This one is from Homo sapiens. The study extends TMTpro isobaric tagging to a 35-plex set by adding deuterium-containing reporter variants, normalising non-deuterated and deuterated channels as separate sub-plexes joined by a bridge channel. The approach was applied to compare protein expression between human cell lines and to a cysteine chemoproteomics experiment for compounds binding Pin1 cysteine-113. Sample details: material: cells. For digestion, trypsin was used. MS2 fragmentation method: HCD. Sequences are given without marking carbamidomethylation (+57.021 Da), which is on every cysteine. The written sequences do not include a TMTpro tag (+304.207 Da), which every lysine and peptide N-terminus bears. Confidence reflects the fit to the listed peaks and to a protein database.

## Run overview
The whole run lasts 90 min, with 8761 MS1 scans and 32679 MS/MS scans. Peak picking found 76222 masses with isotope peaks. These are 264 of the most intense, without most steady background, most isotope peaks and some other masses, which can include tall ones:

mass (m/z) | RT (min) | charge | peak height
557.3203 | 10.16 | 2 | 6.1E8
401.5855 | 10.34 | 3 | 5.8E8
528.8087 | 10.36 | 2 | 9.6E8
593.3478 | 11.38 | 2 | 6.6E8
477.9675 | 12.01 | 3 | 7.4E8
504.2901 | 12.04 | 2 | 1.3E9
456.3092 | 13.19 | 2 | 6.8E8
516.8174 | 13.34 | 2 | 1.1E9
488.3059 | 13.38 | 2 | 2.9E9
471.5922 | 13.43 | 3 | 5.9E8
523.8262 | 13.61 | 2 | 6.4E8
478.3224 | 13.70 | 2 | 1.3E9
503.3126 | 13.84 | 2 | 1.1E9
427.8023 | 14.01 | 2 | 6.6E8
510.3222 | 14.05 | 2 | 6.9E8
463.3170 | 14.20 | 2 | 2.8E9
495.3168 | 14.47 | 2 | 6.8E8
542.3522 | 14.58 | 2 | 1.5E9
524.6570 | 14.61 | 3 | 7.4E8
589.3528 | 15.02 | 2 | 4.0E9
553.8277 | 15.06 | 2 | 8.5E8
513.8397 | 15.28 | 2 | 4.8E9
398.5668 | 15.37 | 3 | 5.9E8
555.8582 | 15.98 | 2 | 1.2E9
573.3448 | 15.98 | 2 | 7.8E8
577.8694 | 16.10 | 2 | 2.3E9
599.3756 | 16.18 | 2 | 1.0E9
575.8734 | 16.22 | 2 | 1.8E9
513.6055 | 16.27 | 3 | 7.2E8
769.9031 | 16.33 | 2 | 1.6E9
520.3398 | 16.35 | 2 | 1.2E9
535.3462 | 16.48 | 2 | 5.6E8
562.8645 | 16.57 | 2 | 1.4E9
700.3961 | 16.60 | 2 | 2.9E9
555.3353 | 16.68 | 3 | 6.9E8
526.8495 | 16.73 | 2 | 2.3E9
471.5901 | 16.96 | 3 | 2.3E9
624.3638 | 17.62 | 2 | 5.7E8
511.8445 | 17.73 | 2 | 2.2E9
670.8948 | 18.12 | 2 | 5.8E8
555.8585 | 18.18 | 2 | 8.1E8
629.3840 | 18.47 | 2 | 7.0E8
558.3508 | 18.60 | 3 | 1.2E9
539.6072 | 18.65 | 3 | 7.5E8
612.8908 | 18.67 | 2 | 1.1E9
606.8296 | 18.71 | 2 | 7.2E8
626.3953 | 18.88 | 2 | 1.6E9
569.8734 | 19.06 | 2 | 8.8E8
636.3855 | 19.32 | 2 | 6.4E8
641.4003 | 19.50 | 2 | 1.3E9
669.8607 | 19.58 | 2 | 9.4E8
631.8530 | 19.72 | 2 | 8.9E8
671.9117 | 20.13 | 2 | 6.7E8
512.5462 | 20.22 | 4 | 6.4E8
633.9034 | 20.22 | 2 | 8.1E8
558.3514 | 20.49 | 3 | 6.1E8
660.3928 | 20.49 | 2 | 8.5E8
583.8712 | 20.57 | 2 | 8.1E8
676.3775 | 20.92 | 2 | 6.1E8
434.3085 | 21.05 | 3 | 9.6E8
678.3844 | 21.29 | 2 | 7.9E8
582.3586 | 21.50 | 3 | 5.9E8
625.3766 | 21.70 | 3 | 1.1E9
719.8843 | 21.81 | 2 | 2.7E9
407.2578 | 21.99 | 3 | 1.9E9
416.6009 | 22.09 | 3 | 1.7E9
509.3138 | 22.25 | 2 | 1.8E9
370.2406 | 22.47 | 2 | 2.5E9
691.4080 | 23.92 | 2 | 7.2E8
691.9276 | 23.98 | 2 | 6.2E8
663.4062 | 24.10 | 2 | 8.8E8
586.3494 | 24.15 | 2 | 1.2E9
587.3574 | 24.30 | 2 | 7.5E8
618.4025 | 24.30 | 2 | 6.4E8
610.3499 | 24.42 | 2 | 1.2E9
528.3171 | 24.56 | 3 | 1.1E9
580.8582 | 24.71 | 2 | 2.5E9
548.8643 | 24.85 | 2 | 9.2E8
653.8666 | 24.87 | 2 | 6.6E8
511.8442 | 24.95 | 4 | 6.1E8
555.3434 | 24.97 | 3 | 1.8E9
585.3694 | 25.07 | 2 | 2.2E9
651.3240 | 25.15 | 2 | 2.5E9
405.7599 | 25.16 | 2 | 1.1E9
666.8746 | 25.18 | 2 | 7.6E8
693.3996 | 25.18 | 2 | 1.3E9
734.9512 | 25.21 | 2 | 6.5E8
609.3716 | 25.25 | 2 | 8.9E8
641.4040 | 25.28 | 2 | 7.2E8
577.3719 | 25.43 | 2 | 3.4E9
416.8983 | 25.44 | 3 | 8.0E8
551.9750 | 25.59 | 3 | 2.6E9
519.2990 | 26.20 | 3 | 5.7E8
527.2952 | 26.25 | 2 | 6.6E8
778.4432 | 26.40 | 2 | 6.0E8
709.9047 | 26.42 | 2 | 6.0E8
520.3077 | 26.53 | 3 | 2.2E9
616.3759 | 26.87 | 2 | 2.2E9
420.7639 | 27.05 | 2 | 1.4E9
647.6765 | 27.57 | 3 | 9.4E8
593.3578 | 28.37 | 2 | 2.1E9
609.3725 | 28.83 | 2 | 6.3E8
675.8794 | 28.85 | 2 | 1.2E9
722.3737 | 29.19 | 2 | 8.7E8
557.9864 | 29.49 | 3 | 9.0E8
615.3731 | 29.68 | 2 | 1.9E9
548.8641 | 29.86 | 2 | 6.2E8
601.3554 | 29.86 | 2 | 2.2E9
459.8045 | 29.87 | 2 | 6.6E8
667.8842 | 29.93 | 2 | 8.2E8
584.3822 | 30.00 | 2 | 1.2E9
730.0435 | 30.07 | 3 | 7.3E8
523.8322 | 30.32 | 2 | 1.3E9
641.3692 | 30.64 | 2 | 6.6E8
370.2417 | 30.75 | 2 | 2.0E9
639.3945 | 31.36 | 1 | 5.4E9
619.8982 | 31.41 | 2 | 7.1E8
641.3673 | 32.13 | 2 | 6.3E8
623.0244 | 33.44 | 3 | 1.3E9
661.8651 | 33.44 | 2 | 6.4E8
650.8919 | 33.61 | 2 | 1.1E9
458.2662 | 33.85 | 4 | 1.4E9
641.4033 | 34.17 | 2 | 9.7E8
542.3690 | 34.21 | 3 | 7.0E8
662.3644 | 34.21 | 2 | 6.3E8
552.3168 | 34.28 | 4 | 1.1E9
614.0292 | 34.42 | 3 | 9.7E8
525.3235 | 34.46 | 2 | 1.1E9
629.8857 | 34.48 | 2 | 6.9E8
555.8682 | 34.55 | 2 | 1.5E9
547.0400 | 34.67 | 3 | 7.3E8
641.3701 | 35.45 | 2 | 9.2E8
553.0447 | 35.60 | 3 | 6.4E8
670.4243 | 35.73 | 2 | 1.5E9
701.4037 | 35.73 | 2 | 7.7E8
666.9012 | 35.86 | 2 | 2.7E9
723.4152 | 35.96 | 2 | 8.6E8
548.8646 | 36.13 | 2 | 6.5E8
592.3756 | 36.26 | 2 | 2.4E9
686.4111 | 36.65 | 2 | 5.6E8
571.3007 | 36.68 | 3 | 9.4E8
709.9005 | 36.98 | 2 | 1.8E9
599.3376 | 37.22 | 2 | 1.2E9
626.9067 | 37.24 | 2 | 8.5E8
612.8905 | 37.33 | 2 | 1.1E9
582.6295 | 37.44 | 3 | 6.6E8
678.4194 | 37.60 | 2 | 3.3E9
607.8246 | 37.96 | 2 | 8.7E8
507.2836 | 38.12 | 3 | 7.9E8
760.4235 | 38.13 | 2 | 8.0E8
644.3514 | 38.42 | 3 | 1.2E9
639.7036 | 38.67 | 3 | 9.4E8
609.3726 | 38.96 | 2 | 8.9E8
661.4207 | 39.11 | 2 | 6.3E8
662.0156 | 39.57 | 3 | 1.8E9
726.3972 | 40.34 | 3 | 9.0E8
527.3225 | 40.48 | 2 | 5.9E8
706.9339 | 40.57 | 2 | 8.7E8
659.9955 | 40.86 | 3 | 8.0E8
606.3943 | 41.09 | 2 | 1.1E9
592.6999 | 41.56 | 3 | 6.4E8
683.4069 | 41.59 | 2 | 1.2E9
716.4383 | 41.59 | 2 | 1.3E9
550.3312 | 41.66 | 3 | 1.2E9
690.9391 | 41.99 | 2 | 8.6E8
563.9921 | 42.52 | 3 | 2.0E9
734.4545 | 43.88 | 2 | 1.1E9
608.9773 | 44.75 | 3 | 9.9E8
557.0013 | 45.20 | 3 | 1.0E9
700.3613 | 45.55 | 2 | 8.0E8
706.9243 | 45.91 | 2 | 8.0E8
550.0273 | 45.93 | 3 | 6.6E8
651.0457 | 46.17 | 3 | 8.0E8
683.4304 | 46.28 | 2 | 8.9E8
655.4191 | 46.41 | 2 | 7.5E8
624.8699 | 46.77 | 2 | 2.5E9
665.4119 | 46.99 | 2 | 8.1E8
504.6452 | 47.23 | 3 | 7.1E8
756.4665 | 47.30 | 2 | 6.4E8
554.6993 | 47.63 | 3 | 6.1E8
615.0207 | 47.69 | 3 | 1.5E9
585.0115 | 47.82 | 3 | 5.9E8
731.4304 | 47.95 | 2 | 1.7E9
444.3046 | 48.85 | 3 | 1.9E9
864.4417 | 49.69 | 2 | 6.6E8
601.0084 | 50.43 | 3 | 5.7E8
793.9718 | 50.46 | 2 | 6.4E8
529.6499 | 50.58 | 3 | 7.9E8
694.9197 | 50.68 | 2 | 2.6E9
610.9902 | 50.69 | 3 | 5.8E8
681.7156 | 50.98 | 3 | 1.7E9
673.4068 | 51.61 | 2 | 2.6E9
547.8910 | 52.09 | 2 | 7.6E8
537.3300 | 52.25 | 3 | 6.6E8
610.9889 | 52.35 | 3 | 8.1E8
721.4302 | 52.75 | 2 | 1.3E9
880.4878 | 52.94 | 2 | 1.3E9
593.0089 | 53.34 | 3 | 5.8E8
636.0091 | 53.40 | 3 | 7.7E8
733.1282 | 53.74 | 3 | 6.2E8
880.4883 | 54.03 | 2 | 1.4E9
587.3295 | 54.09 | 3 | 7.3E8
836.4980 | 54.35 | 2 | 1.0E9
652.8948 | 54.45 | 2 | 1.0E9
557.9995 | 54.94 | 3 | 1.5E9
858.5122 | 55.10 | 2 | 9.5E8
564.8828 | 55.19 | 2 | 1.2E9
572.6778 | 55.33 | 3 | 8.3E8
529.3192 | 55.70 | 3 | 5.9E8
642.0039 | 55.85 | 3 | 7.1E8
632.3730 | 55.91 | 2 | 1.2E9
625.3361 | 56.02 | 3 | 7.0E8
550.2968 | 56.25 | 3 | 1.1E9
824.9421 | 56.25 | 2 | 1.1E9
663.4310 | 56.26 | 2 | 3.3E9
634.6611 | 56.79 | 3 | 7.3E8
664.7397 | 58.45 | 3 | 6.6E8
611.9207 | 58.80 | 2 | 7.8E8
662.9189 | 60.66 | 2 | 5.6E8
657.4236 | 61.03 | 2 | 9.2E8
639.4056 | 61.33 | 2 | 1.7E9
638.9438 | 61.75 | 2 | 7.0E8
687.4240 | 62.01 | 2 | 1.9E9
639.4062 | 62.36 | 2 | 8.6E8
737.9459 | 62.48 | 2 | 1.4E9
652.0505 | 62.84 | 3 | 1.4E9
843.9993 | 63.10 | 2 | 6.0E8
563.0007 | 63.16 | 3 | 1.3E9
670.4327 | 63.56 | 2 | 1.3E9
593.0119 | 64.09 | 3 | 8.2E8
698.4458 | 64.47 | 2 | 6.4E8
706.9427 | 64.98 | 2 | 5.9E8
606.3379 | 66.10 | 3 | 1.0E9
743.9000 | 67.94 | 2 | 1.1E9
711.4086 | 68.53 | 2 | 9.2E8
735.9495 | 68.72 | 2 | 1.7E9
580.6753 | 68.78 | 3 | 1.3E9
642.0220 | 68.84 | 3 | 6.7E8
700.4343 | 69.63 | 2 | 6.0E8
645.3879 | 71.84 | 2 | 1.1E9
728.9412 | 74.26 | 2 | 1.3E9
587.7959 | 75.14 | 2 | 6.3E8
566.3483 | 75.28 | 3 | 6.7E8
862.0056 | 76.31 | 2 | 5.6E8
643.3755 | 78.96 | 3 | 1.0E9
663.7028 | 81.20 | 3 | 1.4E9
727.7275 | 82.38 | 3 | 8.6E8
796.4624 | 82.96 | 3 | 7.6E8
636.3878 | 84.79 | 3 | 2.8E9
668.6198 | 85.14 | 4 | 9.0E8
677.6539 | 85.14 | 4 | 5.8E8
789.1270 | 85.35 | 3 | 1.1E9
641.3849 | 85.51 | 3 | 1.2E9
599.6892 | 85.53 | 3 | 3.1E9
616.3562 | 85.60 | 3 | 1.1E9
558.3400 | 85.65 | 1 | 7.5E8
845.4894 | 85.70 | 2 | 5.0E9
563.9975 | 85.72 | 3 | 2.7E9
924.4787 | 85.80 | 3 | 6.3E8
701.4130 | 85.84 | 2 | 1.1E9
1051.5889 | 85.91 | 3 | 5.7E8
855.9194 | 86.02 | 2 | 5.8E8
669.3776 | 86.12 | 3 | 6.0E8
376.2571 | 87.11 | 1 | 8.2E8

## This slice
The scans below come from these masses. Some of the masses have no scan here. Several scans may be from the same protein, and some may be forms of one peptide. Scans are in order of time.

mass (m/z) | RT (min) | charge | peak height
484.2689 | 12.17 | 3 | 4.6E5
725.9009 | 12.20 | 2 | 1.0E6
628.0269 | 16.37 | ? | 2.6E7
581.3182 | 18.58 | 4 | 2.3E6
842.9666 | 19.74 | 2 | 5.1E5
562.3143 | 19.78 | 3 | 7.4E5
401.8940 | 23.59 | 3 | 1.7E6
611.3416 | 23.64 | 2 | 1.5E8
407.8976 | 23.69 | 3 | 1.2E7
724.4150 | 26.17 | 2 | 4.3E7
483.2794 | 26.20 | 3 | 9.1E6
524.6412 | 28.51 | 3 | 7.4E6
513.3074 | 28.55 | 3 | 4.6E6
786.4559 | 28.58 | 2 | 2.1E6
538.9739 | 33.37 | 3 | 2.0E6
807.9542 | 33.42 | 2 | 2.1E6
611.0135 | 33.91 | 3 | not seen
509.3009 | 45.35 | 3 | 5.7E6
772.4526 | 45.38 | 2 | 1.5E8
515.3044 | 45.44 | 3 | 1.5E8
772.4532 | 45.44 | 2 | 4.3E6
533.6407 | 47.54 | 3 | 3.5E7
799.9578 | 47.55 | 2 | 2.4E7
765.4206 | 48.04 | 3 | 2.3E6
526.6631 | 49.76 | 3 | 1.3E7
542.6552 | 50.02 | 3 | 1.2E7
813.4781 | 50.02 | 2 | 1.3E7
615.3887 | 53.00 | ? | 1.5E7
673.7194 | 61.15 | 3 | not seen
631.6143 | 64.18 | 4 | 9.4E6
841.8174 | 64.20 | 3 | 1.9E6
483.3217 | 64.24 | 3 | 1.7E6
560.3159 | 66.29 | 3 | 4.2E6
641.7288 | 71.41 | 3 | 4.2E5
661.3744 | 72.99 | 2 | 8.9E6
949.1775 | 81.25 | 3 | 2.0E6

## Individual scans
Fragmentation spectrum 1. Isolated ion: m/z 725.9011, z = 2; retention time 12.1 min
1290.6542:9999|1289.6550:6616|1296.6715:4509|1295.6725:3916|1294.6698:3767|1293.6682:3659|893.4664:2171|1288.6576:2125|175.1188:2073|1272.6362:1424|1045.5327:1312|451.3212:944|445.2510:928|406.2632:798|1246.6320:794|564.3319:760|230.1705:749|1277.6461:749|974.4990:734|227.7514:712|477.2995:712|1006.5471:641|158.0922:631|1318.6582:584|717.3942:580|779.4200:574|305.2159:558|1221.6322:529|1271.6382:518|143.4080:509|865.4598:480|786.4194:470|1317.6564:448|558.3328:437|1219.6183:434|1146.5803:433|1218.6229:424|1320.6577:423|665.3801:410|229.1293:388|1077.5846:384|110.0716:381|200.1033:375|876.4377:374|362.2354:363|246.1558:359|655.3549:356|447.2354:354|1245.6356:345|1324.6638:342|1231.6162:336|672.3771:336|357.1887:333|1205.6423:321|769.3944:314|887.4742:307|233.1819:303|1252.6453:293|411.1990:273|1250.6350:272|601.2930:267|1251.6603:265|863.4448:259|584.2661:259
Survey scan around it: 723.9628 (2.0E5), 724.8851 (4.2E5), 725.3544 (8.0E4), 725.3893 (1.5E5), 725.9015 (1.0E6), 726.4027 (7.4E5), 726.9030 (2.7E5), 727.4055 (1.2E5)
Hits:
#1 TASTNNIAQAR | firm, 99%
From: Guanine nucleotide-binding protein G(I)/G(S)/G(O) subunit gamma-12 (GNG12, Q9UBI6)
Explained peaks: 893.47: b6, 175.12: y1, 1045.53: y10, 445.25: y4, 406.26: b1, 564.33: b3, 974.50: y9, 477.30: b2, 1006.55: b7, 158.09: y1-NH3, 779.42: b5, 305.22: intact tag, 786.42: y7, 558.33: y5, 665.38: b4, 229.13: y2-NH3, 1077.58: b8, 876.44: b6-NH3, 246.16: y2, 655.35: y6-NH3, 672.38: y6, 357.19: y3-NH3, 1205.64: b9, 769.39: y7-NH3, 887.47: y8

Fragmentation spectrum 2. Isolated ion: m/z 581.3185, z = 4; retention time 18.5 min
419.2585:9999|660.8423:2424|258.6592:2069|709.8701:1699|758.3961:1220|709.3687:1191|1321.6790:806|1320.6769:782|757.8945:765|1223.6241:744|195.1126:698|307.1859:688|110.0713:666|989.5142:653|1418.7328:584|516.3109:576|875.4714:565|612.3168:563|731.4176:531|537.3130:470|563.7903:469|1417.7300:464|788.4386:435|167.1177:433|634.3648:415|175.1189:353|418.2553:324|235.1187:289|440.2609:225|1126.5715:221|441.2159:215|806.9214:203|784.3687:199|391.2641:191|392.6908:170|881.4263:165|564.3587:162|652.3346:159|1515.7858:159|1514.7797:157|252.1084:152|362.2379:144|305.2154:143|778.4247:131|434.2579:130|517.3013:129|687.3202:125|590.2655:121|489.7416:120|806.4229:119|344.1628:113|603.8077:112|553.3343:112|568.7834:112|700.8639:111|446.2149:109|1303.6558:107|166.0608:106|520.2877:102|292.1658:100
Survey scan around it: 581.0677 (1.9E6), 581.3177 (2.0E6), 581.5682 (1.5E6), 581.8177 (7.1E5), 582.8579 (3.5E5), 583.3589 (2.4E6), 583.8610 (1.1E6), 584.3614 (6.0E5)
Hits:
#1 GGPPPPPPPPHNSGPPPPPAR with an M+1 precursor | firm, 99%
From: Actin nucleation-promoting factor WASL (WASL, O00401)
Explained peaks: 419.26: b2, 660.84: y13^2, 709.87: y14^2 13C, 758.40: b13-H2O^2, 709.37: y14^2, 1321.68: y13 13C, 1320.68: y13, 757.89: y15^2, 1223.62: y12, 195.11: int. PP, 110.07: imm. H, 989.51: y10, 1418.73: y14 13C, 516.31: b3, 875.47: y9, 612.32: y12^2, 731.42: y7, 537.31: y5, 563.79: y11^2, 1417.73: y14, 788.44: y8, 167.12: int. PP-CO, 634.36: y6, 175.12: y1, 235.12: int. PH, 440.26: y4, 1126.57: y11, 806.92: y16^2 13C, 391.26: a2, 652.33: y13-NH3^2, 1515.79: b13-H2O, 1514.78: y15, 252.11: int. HN, 362.24: b1, 305.22: intact tag, 590.27: int. PPHNSG, 806.42: y16^2, 603.81: y12-NH3^2, 446.21: int. PPHN, 1303.66: y13-NH3, 520.29: y5-NH3, 292.17: int. PPP

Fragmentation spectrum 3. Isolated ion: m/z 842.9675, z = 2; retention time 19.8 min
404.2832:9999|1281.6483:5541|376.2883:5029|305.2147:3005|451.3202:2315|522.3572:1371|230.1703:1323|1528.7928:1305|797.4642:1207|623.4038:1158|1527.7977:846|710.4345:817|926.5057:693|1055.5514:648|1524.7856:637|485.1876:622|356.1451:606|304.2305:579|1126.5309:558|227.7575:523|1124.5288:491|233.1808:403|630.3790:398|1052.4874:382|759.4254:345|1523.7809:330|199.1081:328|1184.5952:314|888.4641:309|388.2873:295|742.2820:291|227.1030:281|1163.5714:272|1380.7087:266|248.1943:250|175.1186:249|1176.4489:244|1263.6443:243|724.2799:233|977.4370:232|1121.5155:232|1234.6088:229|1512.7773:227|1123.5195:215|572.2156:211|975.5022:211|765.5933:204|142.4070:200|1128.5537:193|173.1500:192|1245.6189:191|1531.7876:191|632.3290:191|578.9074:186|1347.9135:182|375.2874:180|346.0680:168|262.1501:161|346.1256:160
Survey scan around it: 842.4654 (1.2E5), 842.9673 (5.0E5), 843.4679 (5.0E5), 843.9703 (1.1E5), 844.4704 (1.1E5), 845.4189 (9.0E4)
Hits:
#1 VPEEESSTAK | firm, 99%
From: Molybdenum cofactor biosynthesis protein 1 (MOCS1, Q9NZB8)
Explained peaks: 404.28: b1, 1281.65: y9, 376.29: a1, 305.21: intact tag, 451.32: y1, 522.36: y2, 797.46: y5, 623.40: y3, 710.43: y4, 926.51: y6, 1055.55: y7, 485.19: int. PEEE, 356.15: int. PEE, 630.38: b3, 759.43: b4, 199.11: int. PE-CO, 1184.60: y8, 888.46: b5, 227.10: int. PE, 1163.57: b8, 1263.64: y9-H2O, 1234.61: b9, 572.22: int. PEEES, 975.50: b6, 632.33: y9-H2O^2, 346.13: int. EES

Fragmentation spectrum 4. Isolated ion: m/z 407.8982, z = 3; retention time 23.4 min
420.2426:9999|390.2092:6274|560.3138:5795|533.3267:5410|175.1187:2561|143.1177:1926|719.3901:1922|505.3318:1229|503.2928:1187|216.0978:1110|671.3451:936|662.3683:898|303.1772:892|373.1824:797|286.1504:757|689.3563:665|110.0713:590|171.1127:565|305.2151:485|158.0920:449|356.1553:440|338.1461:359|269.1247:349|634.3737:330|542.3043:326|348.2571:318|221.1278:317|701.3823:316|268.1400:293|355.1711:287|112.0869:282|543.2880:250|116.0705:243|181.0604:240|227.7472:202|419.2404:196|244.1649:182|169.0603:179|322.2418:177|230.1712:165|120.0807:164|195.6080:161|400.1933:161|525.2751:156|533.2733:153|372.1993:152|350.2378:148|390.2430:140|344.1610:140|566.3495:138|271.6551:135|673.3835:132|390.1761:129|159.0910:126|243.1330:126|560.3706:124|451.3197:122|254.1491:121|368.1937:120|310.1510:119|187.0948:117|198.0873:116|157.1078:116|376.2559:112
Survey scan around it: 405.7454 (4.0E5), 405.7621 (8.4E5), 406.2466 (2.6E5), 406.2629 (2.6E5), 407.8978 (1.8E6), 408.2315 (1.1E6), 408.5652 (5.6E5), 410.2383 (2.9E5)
Hits:
#1 DLEGLSQR | firm, 99%
From: Myosin-9 (MYH9, P35579)
Explained peaks: 420.24: b1, 390.21: y3, 560.31: y5, 533.33: b2, 175.12: y1, 143.12: int. GL-CO, 719.39: b4, 505.33: a2, 503.29: y4, 216.10: int. SQ, 671.35: y6-H2O, 662.37: b3, 303.18: y2, 373.18: y3-NH3, 286.15: y2-NH3, 689.36: y6, 171.11: int. GL, 305.22: intact tag, 158.09: y1-NH3, 634.37: a3, 542.30: y5-H2O, 701.38: b4-H2O, 112.09: imm. R-NH3, 543.29: y5-NH3, 195.61: y3^2, 372.20: y3-H2O, 271.66: y5-H2O^2, 243.13: int. LE, 187.09: y3-NH3^2, 198.09: int. SQ-H2O, 157.11: y1-H2O

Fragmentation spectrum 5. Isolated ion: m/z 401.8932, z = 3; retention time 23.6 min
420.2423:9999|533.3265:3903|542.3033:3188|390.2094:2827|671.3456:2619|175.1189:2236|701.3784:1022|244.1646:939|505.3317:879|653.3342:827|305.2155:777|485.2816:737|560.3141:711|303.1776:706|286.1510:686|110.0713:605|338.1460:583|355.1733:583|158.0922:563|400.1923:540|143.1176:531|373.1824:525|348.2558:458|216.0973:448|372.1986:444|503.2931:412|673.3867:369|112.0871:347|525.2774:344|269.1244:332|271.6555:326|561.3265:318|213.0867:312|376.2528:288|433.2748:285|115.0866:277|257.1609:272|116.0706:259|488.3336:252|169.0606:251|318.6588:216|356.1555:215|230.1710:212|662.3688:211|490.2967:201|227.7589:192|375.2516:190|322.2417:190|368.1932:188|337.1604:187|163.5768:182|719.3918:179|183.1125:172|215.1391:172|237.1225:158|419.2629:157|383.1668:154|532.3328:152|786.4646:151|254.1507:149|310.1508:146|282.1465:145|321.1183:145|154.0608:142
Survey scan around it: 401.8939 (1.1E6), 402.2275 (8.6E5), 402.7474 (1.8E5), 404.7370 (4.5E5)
Hits: unknown

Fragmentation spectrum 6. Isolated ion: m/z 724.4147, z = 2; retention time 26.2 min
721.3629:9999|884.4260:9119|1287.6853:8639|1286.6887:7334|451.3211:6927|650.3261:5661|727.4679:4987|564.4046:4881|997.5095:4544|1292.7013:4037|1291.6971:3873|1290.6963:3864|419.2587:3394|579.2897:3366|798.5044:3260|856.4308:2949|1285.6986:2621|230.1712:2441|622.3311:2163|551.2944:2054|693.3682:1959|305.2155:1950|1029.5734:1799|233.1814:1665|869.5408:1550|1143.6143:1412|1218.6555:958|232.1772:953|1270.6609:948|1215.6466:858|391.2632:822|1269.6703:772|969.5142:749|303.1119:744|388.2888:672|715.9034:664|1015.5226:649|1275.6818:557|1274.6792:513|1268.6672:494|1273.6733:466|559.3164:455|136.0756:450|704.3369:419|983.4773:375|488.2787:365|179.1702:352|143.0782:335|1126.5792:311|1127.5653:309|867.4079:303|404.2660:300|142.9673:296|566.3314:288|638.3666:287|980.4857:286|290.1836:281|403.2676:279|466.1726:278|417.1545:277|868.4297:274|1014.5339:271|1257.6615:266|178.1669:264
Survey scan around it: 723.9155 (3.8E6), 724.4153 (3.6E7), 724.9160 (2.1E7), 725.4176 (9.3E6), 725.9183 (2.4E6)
Hits:
#1 NCAAYLK | firm, 99%
From: Myosin-9 (MYH9, P35579) (or a close relative)
Explained peaks: 721.36: b4, 884.43: b5, 451.32: y1, 650.33: b3, 727.47: y3, 564.40: y2, 997.51: b6, 419.26: b1, 579.29: b2, 798.50: y4, 856.43: a5, 622.33: a3, 551.29: a2, 693.37: a4, 305.22: intact tag, 1029.57: y6, 869.54: y5, 391.26: a1, 969.51: a6, 303.11: int. CAA, 715.90: prec-NH3^2, 136.08: imm. Y, 704.34: b4-NH3, 867.41: b5-NH3, 980.49: b6-NH3, 466.17: int. CAAY

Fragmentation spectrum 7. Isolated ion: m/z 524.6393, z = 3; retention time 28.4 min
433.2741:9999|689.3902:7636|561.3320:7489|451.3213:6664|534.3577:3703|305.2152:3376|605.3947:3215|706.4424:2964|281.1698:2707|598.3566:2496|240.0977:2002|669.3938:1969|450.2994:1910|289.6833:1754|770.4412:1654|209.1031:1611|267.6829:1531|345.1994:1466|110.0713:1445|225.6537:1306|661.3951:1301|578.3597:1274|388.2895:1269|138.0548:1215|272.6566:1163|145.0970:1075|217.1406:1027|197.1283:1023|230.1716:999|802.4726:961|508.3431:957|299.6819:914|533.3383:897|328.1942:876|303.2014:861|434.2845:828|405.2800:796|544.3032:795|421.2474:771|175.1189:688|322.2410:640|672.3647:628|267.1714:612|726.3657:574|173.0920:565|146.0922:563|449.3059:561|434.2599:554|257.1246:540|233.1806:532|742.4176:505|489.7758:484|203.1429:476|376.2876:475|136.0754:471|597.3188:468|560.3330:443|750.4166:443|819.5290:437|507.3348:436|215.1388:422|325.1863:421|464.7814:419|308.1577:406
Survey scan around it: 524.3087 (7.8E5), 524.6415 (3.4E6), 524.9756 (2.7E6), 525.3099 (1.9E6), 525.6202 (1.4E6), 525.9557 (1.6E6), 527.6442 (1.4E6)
Hits:
#1 QQQLTAM(+15.99)K | firm, 99%
From: Myosin-9 (MYH9, P35579) (or a close relative)
Explained peaks: 433.27: b1, 689.39: b3, 561.33: b2, 451.32: y1, 534.36: y2-CH4SO, 305.22: intact tag, 605.39: y3-CH4SO, 706.44: y4-CH4SO, 598.36: y2, 669.39: y3, 770.44: y4, 267.68: y2-CH4SO^2, 661.40: a3, 145.10: int. TA-CO, 197.13: int. LT-H2O, 802.47: b4, 299.68: y2^2, 533.34: a2, 405.28: a1, 544.30: b2-NH3, 672.36: b3-NH3, 173.09: int. TA, 257.12: int. QQ, 819.53: y5-CH4SO, 215.14: int. LT

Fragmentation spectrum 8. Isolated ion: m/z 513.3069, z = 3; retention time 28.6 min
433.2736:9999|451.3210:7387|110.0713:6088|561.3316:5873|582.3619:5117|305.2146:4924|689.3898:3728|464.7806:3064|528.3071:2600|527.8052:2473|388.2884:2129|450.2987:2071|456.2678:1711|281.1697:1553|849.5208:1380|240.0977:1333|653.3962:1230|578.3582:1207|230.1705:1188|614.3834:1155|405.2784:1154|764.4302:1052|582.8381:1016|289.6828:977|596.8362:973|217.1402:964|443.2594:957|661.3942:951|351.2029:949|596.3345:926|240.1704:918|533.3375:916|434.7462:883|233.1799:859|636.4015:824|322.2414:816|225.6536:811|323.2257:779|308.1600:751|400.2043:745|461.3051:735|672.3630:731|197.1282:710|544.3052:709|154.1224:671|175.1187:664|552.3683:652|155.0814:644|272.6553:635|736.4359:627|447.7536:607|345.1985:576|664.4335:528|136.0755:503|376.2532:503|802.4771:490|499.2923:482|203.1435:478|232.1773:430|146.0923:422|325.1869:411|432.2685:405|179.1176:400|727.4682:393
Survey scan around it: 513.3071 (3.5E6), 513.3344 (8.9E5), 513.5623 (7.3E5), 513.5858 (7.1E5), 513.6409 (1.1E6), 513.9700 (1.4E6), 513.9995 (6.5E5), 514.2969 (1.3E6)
Against scan 7, this peptide measures about 34.00 Da lighter. Recurring here: that scan's b1, b2, b3, b4 and y1. Moved by the same mass: that scan's y4 to 736.44.
Hits:
#1 QQQLT(-18.01)AMK | good, 90%
From: Myosin-9 (MYH9, P35579) (or a close relative)
Explained peaks: 433.27: b1, 451.32: y1, 561.33: b2, 582.36: y2, 305.21: intact tag, 689.39: b3, 849.52: y5, 653.40: y3, 405.28: a1, 661.39: a3, 533.34: a2, 672.36: b3-NH3, 197.13: int. LT(-18.01), 544.31: b2-NH3, 155.08: int. T(-18.01)A, 736.44: y4, 802.48: b4, 325.19: int. QLT(-18.01), 179.12: int. LT(-18.01)-H2O

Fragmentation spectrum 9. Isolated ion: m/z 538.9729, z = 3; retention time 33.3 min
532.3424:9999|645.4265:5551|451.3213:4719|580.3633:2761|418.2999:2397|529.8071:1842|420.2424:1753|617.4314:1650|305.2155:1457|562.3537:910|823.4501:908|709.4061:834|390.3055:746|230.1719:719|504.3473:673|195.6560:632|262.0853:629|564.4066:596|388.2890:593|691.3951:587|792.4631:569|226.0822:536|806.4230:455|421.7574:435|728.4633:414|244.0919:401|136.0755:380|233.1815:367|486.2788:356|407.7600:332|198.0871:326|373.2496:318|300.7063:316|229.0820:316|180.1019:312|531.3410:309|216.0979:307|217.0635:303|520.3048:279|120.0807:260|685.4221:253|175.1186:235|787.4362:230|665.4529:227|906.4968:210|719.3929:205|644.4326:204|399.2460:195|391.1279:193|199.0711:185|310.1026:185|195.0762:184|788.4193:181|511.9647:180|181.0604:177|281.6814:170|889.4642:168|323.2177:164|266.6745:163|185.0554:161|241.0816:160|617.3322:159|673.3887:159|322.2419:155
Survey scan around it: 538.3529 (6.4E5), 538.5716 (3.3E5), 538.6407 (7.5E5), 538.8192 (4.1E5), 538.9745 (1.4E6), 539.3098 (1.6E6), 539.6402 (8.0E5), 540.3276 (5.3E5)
Hits:
#1 INIM(+15.99)NEEK | firm, 99%
From: Ribosomal biogenesis factor (RBIS, Q8N0T1)
Explained peaks: 532.34: b2, 645.43: b3, 451.32: y1, 580.36: y2, 418.30: b1, 617.43: a3, 305.22: intact tag, 562.35: y2-H2O, 823.45: y4, 709.41: y3, 390.31: a1, 504.35: a2, 262.09: int. M(+15.99)N, 691.40: y3-H2O, 792.46: b4, 226.08: int. NE-H2O, 806.42: y4-NH3, 728.46: b4-CH4SO, 244.09: int. NE, 216.10: int. NE-CO, 906.50: b5, 391.13: int. M(+15.99)NE, 281.68: y2-H2O^2

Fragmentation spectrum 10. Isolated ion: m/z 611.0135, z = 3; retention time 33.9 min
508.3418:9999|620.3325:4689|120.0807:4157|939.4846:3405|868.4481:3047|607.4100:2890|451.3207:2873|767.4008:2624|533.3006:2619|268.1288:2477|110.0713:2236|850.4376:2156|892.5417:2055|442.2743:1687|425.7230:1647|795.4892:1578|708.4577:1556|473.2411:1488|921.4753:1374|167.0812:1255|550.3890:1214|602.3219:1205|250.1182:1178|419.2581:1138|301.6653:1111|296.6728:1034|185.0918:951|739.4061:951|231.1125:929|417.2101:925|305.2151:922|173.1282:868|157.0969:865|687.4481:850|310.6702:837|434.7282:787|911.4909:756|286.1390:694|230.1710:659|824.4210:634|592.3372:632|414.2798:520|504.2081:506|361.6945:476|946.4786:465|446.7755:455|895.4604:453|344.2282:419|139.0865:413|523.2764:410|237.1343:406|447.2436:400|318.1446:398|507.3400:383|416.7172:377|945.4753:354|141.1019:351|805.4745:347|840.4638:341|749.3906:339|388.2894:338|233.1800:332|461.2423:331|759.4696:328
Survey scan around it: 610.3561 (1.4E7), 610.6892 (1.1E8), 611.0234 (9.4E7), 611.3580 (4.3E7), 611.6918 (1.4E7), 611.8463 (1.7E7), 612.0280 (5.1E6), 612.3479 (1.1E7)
Hits:
#1 NNSFTAPSTVGK | firm, 99%
From: Poly(A)-specific ribonuclease PARN (PARN, O95453)
Explained peaks: 508.34: y2, 620.33: b3, 120.08: imm. F, 939.48: b6, 868.45: b5, 607.41: y3, 451.32: y1, 767.40: b4, 533.30: b2, 268.13: int. PST-H2O, 850.44: b5-H2O, 892.54: y6, 795.49: y5, 708.46: y4, 921.48: b6-H2O, 167.08: int. PS-H2O, 602.32: b3-H2O, 419.26: b1, 185.09: int. PS, 739.41: a4, 417.21: int. FTAP, 305.22: intact tag, 157.10: int. VG, 911.49: a6, 286.14: int. PST, 592.34: a3, 446.78: y6^2, 749.39: b4-H2O

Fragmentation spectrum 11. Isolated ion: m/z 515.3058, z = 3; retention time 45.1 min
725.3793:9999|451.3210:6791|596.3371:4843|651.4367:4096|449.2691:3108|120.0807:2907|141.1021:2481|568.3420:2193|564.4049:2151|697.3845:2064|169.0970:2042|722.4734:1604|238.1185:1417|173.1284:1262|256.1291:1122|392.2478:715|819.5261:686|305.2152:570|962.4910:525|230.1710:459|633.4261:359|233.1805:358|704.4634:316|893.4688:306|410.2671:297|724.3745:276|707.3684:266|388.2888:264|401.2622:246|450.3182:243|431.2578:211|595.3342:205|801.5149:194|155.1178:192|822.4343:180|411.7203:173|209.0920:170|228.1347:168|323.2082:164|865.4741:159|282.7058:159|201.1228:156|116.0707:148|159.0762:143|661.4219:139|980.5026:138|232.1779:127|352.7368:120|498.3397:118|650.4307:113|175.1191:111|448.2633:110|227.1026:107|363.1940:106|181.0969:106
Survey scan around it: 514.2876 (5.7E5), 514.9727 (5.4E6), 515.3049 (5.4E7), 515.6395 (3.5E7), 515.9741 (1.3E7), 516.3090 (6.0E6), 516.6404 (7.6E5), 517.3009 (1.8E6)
Hits:
#1 SGFEPASLK | firm, 99%
From: Myosin-9 (MYH9, P35579)
Explained peaks: 725.38: b4, 451.32: y1, 596.34: b3, 651.44: y3, 449.27: b2, 120.08: imm. F, 141.10: int. PA-CO, 568.34: a3, 564.40: y2, 697.38: a4, 169.10: int. PA, 722.47: y4, 238.12: int. PAS-H2O, 173.13: int. SL-CO, 256.13: int. PAS, 392.25: b1, 819.53: y5, 305.22: intact tag, 962.49: b7-H2O, 633.43: y3-H2O, 704.46: y4-H2O, 893.47: b6, 410.27: y5^2, 707.37: b4-H2O, 401.26: y5-H2O^2, 431.26: b2-H2O, 801.51: y5-H2O, 822.43: b5, 209.09: int. EP-H2O, 865.47: a6, 282.71: y2^2, 201.12: int. SL, 159.08: int. AS, 980.50: b7, 352.74: y4-H2O^2, 227.10: int. EP

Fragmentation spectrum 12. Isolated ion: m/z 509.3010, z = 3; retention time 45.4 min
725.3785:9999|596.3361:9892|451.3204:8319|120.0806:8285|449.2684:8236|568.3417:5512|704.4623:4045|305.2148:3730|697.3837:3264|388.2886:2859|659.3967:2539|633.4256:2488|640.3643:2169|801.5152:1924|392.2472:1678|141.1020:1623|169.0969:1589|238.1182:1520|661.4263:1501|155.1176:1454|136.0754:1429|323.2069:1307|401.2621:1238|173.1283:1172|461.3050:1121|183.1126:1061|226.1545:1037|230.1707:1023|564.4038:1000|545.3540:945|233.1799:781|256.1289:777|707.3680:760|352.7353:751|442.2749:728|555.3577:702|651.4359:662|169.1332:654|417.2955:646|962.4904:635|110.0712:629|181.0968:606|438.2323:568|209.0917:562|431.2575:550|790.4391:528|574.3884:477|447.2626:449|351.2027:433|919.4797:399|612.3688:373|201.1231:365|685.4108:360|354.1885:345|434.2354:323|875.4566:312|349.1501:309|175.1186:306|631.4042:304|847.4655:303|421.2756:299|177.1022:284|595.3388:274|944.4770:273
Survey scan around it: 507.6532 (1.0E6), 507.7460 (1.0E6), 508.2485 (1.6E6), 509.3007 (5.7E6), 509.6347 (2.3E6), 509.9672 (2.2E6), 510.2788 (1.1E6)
Against scan 11, this peptide measures about 18.01 Da lighter. The peaks in common include scan 11's b1, b2, b3, b4, y1 and y2. Moved by the same mass, divided by the ion's charge: that scan's b7 to 962.49, y3 to 633.43, y4 to 704.46, y5 to 801.52, y5^2 to 401.26.
Hits:
#1 SGFEPAS(-18.01)LK | fair, 65%
From: Myosin-9 (MYH9, P35579), if the peptide is right
Explained peaks: 725.38: b4, 596.34: b3, 451.32: y1, 120.08: imm. F, 449.27: b2, 568.34: a3, 704.46: y4, 305.21: intact tag, 697.38: a4, 633.43: y3, 801.52: y5, 392.25: b1, 141.10: int. PA-CO, 169.10: int. PA, 238.12: int. PAS(-18.01), 155.12: int. S(-18.01)L-CO, 401.26: y5^2, 183.11: int. S(-18.01)L, 564.40: y2, 707.37: b4-H2O, 352.74: y4^2, 962.49: b7, 431.26: b2-H2O, 351.20: int. PAS(-18.01)L, 875.46: b6-H2O, 421.28: a2, 944.48: b7-H2O

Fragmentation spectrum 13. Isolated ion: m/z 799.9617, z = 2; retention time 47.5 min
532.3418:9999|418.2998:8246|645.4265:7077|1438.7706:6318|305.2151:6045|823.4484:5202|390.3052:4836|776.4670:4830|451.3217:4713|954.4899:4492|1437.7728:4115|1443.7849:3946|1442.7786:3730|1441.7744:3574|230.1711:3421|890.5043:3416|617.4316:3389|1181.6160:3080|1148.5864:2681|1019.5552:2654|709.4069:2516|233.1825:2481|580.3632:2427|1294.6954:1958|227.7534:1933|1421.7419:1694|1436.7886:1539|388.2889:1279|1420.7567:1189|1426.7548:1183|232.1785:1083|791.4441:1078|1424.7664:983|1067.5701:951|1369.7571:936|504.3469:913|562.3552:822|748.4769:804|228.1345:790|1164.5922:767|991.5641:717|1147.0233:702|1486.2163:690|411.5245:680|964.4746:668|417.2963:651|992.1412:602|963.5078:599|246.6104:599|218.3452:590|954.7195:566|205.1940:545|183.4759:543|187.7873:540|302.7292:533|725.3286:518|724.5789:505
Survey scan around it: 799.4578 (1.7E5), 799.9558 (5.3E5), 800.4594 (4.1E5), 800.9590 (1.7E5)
Compared with scan 9, the neutral mass is about 15.99 Da lighter. Shared peaks include scan 9's b1, b2, b3, y1, y2, y3 and y4. Shifted by that mass: that scan's b4 to 776.47, b5 to 890.50.
Hits:
#1 INIMNEEK | firm, 99%
From: Ribosomal biogenesis factor (RBIS, Q8N0T1)
Explained peaks: 532.34: b2, 418.30: b1, 645.43: b3, 305.22: intact tag, 823.45: y4, 390.31: a1, 776.47: b4, 451.32: y1, 954.49: y5, 890.50: b5, 617.43: a3, 1181.62: y7, 1148.59: b7, 1019.56: b6, 709.41: y3, 580.36: y2, 791.44: prec-NH3^2, 1067.57: y6, 504.35: a2, 562.36: y2-H2O, 748.48: a4, 228.13: int. NI, 1164.59: y7-NH3, 991.56: a6

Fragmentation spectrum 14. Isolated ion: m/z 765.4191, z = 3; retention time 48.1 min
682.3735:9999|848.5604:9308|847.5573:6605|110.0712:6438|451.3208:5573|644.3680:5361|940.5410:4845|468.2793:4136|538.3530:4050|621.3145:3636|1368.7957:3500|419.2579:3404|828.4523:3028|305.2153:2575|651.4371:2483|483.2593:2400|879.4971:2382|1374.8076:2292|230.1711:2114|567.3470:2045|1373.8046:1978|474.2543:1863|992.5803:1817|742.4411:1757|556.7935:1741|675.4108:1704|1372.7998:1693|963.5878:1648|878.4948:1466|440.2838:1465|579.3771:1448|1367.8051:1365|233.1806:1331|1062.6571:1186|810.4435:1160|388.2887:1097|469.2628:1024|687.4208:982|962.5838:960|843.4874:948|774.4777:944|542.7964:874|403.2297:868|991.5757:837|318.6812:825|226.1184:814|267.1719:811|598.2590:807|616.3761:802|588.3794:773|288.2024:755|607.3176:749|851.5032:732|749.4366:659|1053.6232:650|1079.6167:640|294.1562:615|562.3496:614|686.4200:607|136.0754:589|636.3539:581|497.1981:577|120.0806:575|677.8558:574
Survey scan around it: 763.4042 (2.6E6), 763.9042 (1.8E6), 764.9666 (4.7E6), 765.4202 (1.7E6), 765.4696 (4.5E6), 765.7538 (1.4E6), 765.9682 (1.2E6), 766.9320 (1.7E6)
Hits:
#1 NPQPSHFELPTYQK | firm, 99%
From: Nonsense-mediated mRNA decay factor SMG8 (SMG8, Q8ND04)
Explained peaks: 110.07: imm. H, 451.32: y1, 644.37: b3, 940.54: y5, 621.31: b8^2, 419.26: b1, 828.45: b5, 305.22: intact tag, 483.26: b6^2, 474.25: b6-H2O^2, 742.44: y3, 556.79: b7^2, 579.38: y2, 810.44: b5-H2O, 843.49: y4, 598.26: int. PSHFE, 616.38: a3, 1053.62: y6, 562.35: y2-NH3, 136.08: imm. Y, 120.08: imm. F, 677.86: b9^2
Probably co-isolated: YVDPVISK (2+), giving 538.35: y2, 567.35: b2, 651.44: y3, 682.37: b3, 847.56: y5, 878.49: b5, 962.58: y6, 991.58: b6

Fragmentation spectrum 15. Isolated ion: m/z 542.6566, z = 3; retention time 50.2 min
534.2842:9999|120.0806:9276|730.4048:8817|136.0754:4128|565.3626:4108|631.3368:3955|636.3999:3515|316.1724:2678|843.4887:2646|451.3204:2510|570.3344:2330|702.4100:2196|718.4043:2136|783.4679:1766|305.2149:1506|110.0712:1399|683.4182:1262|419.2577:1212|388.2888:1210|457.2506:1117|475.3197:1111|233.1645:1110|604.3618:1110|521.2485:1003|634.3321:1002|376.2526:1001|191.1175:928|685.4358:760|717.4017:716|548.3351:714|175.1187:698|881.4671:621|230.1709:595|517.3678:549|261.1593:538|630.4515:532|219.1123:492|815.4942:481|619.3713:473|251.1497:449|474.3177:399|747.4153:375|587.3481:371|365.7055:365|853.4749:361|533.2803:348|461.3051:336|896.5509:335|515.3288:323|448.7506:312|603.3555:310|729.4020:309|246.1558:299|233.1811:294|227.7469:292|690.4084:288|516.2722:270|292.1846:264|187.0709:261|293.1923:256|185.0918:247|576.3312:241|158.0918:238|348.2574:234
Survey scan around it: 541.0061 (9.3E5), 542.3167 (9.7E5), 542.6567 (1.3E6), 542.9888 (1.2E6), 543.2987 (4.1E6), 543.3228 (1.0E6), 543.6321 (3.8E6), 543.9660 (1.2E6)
Hits:
#1 NDPVLFANK | firm, 99%
From: Lysophosphatidylcholine acyltransferase 2 (LPCAT2, Q7L5N7)
Explained peaks: 534.28: b2, 120.08: imm. F, 730.40: b4, 565.36: y2, 631.34: b3, 636.40: y3, 843.49: b5, 451.32: y1, 702.41: a4, 783.47: y4, 305.21: intact tag, 419.26: b1, 233.16: int. LF-CO, 191.12: int. FA-CO, 548.34: y2-NH3, 261.16: int. LF, 219.11: int. FA, 815.49: a5, 619.37: y3-NH3, 896.55: y5, 516.27: b2-H2O

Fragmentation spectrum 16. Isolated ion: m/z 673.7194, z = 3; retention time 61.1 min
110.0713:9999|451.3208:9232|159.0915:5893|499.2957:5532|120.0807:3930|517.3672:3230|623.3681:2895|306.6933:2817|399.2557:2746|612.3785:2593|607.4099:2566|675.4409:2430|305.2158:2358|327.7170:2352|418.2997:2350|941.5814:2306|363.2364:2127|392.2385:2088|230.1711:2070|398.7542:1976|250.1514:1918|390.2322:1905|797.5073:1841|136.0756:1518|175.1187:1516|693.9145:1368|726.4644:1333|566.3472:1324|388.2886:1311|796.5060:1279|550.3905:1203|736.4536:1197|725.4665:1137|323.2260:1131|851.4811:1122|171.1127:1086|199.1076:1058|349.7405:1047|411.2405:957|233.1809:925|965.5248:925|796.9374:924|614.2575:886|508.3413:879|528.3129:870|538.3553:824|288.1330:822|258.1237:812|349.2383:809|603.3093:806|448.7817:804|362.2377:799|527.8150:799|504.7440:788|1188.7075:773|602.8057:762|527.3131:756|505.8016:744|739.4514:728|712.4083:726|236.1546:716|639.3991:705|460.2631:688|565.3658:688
Hits:
#1 GHLIAWANNMGVK | firm, 99%
From: Vacuolar protein sorting-associated protein 41 homolog (VPS41, P49754)
Explained peaks: 110.07: imm. H, 451.32: y1, 159.09: imm. W, 499.30: b2, 306.69: b3^2, 612.38: b3, 607.41: y3, 305.22: intact tag, 363.24: b4^2, 398.75: b5^2, 250.15: b2^2, 796.51: b5, 550.39: y2, 725.47: b4, 528.31: b7^2 13C2, 258.12: int. AW, 362.24: b1, 527.82: b7^2 13C, 527.31: b7^2

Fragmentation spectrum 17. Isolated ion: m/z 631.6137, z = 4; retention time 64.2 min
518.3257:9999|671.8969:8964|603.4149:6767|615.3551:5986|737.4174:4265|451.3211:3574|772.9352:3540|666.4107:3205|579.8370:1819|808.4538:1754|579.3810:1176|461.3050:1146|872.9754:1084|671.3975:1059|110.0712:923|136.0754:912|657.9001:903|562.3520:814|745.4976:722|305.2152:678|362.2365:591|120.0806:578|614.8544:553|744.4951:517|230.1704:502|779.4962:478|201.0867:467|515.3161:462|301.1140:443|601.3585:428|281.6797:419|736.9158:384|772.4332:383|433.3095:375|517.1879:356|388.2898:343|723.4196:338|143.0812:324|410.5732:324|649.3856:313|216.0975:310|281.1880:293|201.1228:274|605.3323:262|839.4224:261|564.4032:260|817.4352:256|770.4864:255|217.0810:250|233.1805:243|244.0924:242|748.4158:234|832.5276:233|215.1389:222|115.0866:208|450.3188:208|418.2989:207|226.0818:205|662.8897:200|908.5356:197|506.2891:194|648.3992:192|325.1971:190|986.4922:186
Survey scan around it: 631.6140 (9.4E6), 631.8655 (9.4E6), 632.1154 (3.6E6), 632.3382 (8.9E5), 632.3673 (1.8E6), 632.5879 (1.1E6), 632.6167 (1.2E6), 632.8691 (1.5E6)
Hits:
#1 KYEEALMAAEISQK | firm, 99%
From: Vacuolar protein sorting-associated protein 41 homolog (VPS41, P49754)
Explained peaks: 671.90: b6^2, 615.36: b5^2, 737.42: b7^2, 451.32: y1, 772.94: b8^2, 666.41: y3, 579.84: b4^2, 808.45: b9^2, 579.38: y2, 872.98: b10^2, 136.08: imm. Y, 562.35: y2-NH3, 305.22: intact tag, 779.50: y4, 201.09: int. EA, 515.32: b3^2, 281.68: y2-NH3^2, 433.31: y1-H2O, 143.08: int. AA, 649.39: y3-NH3, 216.10: int. SQ, 201.12: int. IS, 115.09: int. AA-CO, 662.89: b6-H2O^2, 908.54: y5, 648.40: y3-H2O, 325.20: y3-NH3^2

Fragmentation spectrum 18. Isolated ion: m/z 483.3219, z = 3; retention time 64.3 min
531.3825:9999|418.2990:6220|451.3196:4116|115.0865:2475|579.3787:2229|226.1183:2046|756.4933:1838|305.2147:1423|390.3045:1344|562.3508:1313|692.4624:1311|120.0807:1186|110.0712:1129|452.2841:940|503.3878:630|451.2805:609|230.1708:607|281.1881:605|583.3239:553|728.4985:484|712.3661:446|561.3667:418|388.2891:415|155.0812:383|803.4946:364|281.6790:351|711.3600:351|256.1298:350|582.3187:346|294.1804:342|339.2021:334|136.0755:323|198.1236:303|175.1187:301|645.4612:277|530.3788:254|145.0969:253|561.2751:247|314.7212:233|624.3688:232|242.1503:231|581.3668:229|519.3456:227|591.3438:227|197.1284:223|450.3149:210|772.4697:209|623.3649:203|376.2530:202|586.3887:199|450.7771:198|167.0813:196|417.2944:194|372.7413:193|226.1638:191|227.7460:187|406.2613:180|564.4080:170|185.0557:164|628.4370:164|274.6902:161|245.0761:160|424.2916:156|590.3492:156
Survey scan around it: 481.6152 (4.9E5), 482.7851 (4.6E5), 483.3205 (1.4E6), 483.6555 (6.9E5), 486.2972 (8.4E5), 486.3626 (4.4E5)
Hits:
#1 LLPQLQK | good, 95%
From: Molybdenum cofactor biosynthesis protein 1 (MOCS1, Q9NZB8)
Explained peaks: 531.38: b2, 418.30: b1, 451.32: y1, 579.38: y2, 226.12: int. PQ, 756.49: b4, 305.21: intact tag, 390.30: a1, 562.35: y2-NH3, 692.46: y3, 452.28: int. LPQL, 503.39: a2, 728.50: a4, 561.37: y2-H2O, 803.49: y4-NH3, 281.68: y2-NH3^2, 339.20: int. LPQ, 198.12: int. PQ-CO, 242.15: int. QL, 450.78: y5-NH3^2, 226.16: y1^2, 628.44: b3

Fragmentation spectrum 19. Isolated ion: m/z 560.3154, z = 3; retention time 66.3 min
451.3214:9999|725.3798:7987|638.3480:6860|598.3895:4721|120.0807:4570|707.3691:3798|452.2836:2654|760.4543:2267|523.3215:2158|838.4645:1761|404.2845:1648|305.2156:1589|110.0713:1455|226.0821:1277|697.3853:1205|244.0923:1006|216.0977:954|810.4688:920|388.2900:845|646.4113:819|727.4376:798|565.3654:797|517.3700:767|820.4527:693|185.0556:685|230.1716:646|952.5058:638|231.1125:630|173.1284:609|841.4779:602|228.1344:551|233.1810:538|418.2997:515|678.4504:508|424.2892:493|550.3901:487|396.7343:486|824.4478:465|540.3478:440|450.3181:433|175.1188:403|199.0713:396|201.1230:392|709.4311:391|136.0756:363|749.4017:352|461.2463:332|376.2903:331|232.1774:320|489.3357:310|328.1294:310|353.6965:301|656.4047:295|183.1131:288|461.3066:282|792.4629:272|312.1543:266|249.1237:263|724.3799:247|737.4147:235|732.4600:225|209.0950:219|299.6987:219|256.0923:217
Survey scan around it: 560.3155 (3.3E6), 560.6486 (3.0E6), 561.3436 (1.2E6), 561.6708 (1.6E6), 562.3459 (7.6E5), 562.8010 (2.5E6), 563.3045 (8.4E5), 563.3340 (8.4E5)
Hits:
#1 FADSLNEFK | firm, 99%
From: Rho GTPase-activating protein 26 (ARHGAP26, Q9UNA1)
Explained peaks: 451.32: y1, 725.38: b4, 638.35: b3, 598.39: y2, 120.08: imm. F, 707.37: b4-H2O, 452.28: b1, 523.32: b2, 838.46: b5, 305.22: intact tag, 226.08: int. NE-H2O, 697.39: a4, 244.09: int. NE, 216.10: int. NE-CO, 810.47: a5, 727.44: y3, 820.45: b5-H2O, 952.51: b6, 173.13: int. SL-CO, 841.48: y4, 228.13: int. LN, 424.29: a1, 824.45: y4-NH3, 201.12: int. SL, 183.11: int. SL-H2O, 299.70: y2^2

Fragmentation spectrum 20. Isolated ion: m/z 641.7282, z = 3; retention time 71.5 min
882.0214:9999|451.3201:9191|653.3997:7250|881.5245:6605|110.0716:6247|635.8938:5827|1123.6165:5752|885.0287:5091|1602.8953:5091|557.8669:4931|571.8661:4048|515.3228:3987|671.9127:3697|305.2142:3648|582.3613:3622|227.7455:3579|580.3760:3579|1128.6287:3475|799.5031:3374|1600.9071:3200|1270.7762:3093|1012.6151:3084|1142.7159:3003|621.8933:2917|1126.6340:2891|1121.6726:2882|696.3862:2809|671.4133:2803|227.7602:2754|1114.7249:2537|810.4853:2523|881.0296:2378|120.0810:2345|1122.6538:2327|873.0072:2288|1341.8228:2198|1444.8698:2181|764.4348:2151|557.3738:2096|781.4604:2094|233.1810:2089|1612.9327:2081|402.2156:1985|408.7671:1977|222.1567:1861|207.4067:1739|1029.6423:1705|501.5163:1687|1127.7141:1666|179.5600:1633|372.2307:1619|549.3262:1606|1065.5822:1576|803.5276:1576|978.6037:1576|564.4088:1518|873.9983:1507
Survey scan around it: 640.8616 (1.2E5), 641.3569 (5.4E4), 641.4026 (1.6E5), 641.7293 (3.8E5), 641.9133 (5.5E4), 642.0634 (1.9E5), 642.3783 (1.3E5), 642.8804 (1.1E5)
Hits:
#1 LRLEVNLQAMK | firm, 99%
From: Myosin-9 (MYH9, P35579)
Explained peaks: 451.32: y1, 653.40: y3, 635.89: b8^2, 571.87: b7^2, 515.32: b6^2, 671.91: b9^2 13C, 305.21: intact tag, 582.36: y2, 799.50: b4-NH3, 1270.78: b8, 1012.62: b6-NH3, 1142.72: b7, 671.41: b9^2, 1114.72: a7, 1341.82: b9, 764.43: y4-NH3, 557.37: b2-NH3, 781.46: y4, 408.77: b4^2, 1029.64: b6

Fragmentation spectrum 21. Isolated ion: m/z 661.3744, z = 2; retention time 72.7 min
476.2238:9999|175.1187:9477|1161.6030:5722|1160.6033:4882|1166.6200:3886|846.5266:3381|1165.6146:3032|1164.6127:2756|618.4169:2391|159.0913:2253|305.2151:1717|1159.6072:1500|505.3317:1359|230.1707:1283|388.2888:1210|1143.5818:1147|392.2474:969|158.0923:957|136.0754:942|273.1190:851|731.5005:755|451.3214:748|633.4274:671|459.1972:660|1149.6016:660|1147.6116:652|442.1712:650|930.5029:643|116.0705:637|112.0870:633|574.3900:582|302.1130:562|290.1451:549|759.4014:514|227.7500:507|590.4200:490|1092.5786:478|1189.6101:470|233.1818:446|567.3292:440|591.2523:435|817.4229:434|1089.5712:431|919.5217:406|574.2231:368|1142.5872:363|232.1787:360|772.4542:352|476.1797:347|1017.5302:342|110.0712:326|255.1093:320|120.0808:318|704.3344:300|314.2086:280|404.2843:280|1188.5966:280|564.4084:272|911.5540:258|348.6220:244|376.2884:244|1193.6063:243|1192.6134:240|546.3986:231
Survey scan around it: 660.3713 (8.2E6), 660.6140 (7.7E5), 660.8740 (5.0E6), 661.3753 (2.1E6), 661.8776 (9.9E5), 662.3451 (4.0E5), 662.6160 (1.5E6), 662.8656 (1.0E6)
Hits:
#1 SLLLDWDR | firm, 99%
From: DNA topoisomerase 3-beta-1 (TOP3B, O95985)
Explained peaks: 476.22: y3, 175.12: y1, 846.53: b5, 618.42: b3, 159.09: imm. W, 305.22: intact tag, 505.33: b2, 392.25: b1, 158.09: y1-NH3, 273.12: y2-NH3, 731.50: b4, 459.20: y3-NH3, 930.50: y7, 112.09: imm. R-NH3, 302.11: int. DW, 290.15: y2, 590.42: a3, 591.25: y4, 817.42: y6, 574.22: y4-NH3, 704.33: y5

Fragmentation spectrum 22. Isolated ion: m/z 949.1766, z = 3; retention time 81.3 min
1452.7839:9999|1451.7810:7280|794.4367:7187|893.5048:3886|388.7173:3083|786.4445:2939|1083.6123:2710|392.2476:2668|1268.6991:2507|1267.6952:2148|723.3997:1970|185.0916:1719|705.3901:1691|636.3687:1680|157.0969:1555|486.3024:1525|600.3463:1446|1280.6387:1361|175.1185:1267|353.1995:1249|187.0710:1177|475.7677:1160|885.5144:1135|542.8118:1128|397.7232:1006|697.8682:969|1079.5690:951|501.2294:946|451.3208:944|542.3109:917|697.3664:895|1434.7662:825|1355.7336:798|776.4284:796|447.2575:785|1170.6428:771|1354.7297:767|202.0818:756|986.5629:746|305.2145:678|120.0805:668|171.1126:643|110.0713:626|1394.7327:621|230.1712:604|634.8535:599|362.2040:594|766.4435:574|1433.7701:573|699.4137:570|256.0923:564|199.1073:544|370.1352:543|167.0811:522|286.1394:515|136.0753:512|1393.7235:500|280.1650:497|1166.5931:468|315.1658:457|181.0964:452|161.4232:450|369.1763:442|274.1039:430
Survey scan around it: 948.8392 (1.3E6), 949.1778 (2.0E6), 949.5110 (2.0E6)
Hits:
#1 SPFSAVGESNLPSPSPTVSVNPLTR with an M+1 precursor | firm, 99%
From: Histone-lysine N-methyltransferase ASH1L (ASH1L, Q9NR48)
Explained peaks: 1452.78: y14 13C, 1451.78: y14, 794.44: b5, 893.50: b6, 786.44: y7, 1083.61: y10, 392.25: b1, 1268.70: y12 13C, 1267.70: y12, 723.40: b4, 185.09: int. PS, 705.39: b4-H2O, 636.37: b3, 157.10: int. VG, 486.30: y4, 600.35: y5, 1280.64: b10, 175.12: y1, 187.07: int. GE, 885.51: y8, 542.81: y10^2 13C, 1079.57: b8, 542.31: y10^2, 1434.77: y14-NH3, 1355.73: y13 13C, 776.43: b5-H2O, 1170.64: y11, 1354.73: y13, 202.08: int. SN, 986.56: y9, 305.21: intact tag, 120.08: imm. F, 171.11: int. AV, 1394.73: b11 13C, 766.44: a5, 1433.77: y14-H2O, 699.41: y6, 256.09: int. GES-H2O, 199.11: int. PT, 167.08: int. PS-H2O, 286.14: int. VGE, 1393.72: b11, 1166.59: b9, 315.17: int. SNL, 181.10: int. PT-H2O, 369.18: int. PSPS, 274.10: int. GES

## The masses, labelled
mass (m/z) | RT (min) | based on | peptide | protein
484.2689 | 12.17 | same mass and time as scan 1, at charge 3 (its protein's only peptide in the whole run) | TASTNNIAQAR | GNG12 (rests on one peptide)
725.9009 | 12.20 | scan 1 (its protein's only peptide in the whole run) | TASTNNIAQAR | GNG12 (rests on one peptide)
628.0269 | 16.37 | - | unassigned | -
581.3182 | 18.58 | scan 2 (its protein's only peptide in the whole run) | GGPPPPPPPPHNSGPPPPPAR with an M+1 precursor | WASL (rests on one peptide)
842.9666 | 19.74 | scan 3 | VPEEESSTAK | MOCS1
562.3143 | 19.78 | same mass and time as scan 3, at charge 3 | VPEEESSTAK | MOCS1
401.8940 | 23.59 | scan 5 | unassigned | -
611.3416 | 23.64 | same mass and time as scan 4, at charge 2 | DLEGLSQR | MYH9
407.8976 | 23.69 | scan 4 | DLEGLSQR | MYH9
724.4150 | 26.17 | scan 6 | NCAAYLK | MYH9 (or a close relative)
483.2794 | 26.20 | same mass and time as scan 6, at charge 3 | NCAAYLK | MYH9 (or a close relative)
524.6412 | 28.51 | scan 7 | QQQLTAM(+15.99)K | MYH9 (or a close relative)
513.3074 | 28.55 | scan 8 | QQQLT(-18.01)AMK | MYH9 (or a close relative)
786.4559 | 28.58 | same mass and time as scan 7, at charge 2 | QQQLTAM(+15.99)K | MYH9 (or a close relative)
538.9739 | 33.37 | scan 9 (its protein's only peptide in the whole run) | INIM(+15.99)NEEK | RBIS (rests on one peptide)
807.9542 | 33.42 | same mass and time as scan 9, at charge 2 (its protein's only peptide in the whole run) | INIM(+15.99)NEEK | RBIS (rests on one peptide)
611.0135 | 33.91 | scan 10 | NNSFTAPSTVGK | PARN
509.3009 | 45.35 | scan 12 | SGFEPAS(-18.01)LK (uncertain) | MYH9, if the peptide is right
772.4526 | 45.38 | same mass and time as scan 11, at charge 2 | SGFEPASLK | MYH9
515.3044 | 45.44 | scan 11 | SGFEPASLK | MYH9
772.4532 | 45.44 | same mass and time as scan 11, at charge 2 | SGFEPASLK | MYH9
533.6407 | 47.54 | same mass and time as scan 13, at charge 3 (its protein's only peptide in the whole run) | INIMNEEK | RBIS (rests on one peptide)
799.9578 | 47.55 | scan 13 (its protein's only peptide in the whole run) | INIMNEEK | RBIS (rests on one peptide)
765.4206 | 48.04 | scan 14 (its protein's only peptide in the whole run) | NPQPSHFELPTYQK | SMG8 (rests on one peptide)
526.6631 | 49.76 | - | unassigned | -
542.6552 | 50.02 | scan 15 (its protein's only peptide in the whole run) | NDPVLFANK | LPCAT2 (rests on one peptide)
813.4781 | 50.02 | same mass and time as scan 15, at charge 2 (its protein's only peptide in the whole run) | NDPVLFANK | LPCAT2 (rests on one peptide)
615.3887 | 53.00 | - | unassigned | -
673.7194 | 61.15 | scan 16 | GHLIAWANNMGVK | VPS41
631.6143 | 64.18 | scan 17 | KYEEALMAAEISQK | VPS41
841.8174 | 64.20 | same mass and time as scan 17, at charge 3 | KYEEALMAAEISQK | VPS41
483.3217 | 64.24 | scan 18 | LLPQLQK | MOCS1
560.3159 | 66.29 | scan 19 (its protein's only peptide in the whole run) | FADSLNEFK | ARHGAP26 (rests on one peptide)
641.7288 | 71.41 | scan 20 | LRLEVNLQAMK | MYH9
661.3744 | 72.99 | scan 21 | SLLLDWDR | TOP3B
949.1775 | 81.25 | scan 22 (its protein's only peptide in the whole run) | SPFSAVGESNLPSPSPTVSVNPLTR with an M+1 precursor | ASH1L (rests on one peptide)

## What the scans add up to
- Scans 3 and 18: 2 peptides of Molybdenum cofactor biosynthesis protein 1 (MOCS1, Q9NZB8). These scans cover residues 163-169 and 281-290 of its 636 residues.
- Scans 4, 6, 7, 8, 11 and 20: 5 peptides of Myosin-9 (MYH9, P35579). These scans cover residues 39-47, 803-810, 815-821, 1393-1400 and 1556-1566 of its 1960 residues. 2 of the peptides could also come from a close relative. Scan 12 may belong here too.
- Scans 16 and 17: 2 peptides of Vacuolar protein sorting-associated protein 41 homolog (VPS41, P49754). These scans cover residues 181-193 and 374-387 of its 854 residues.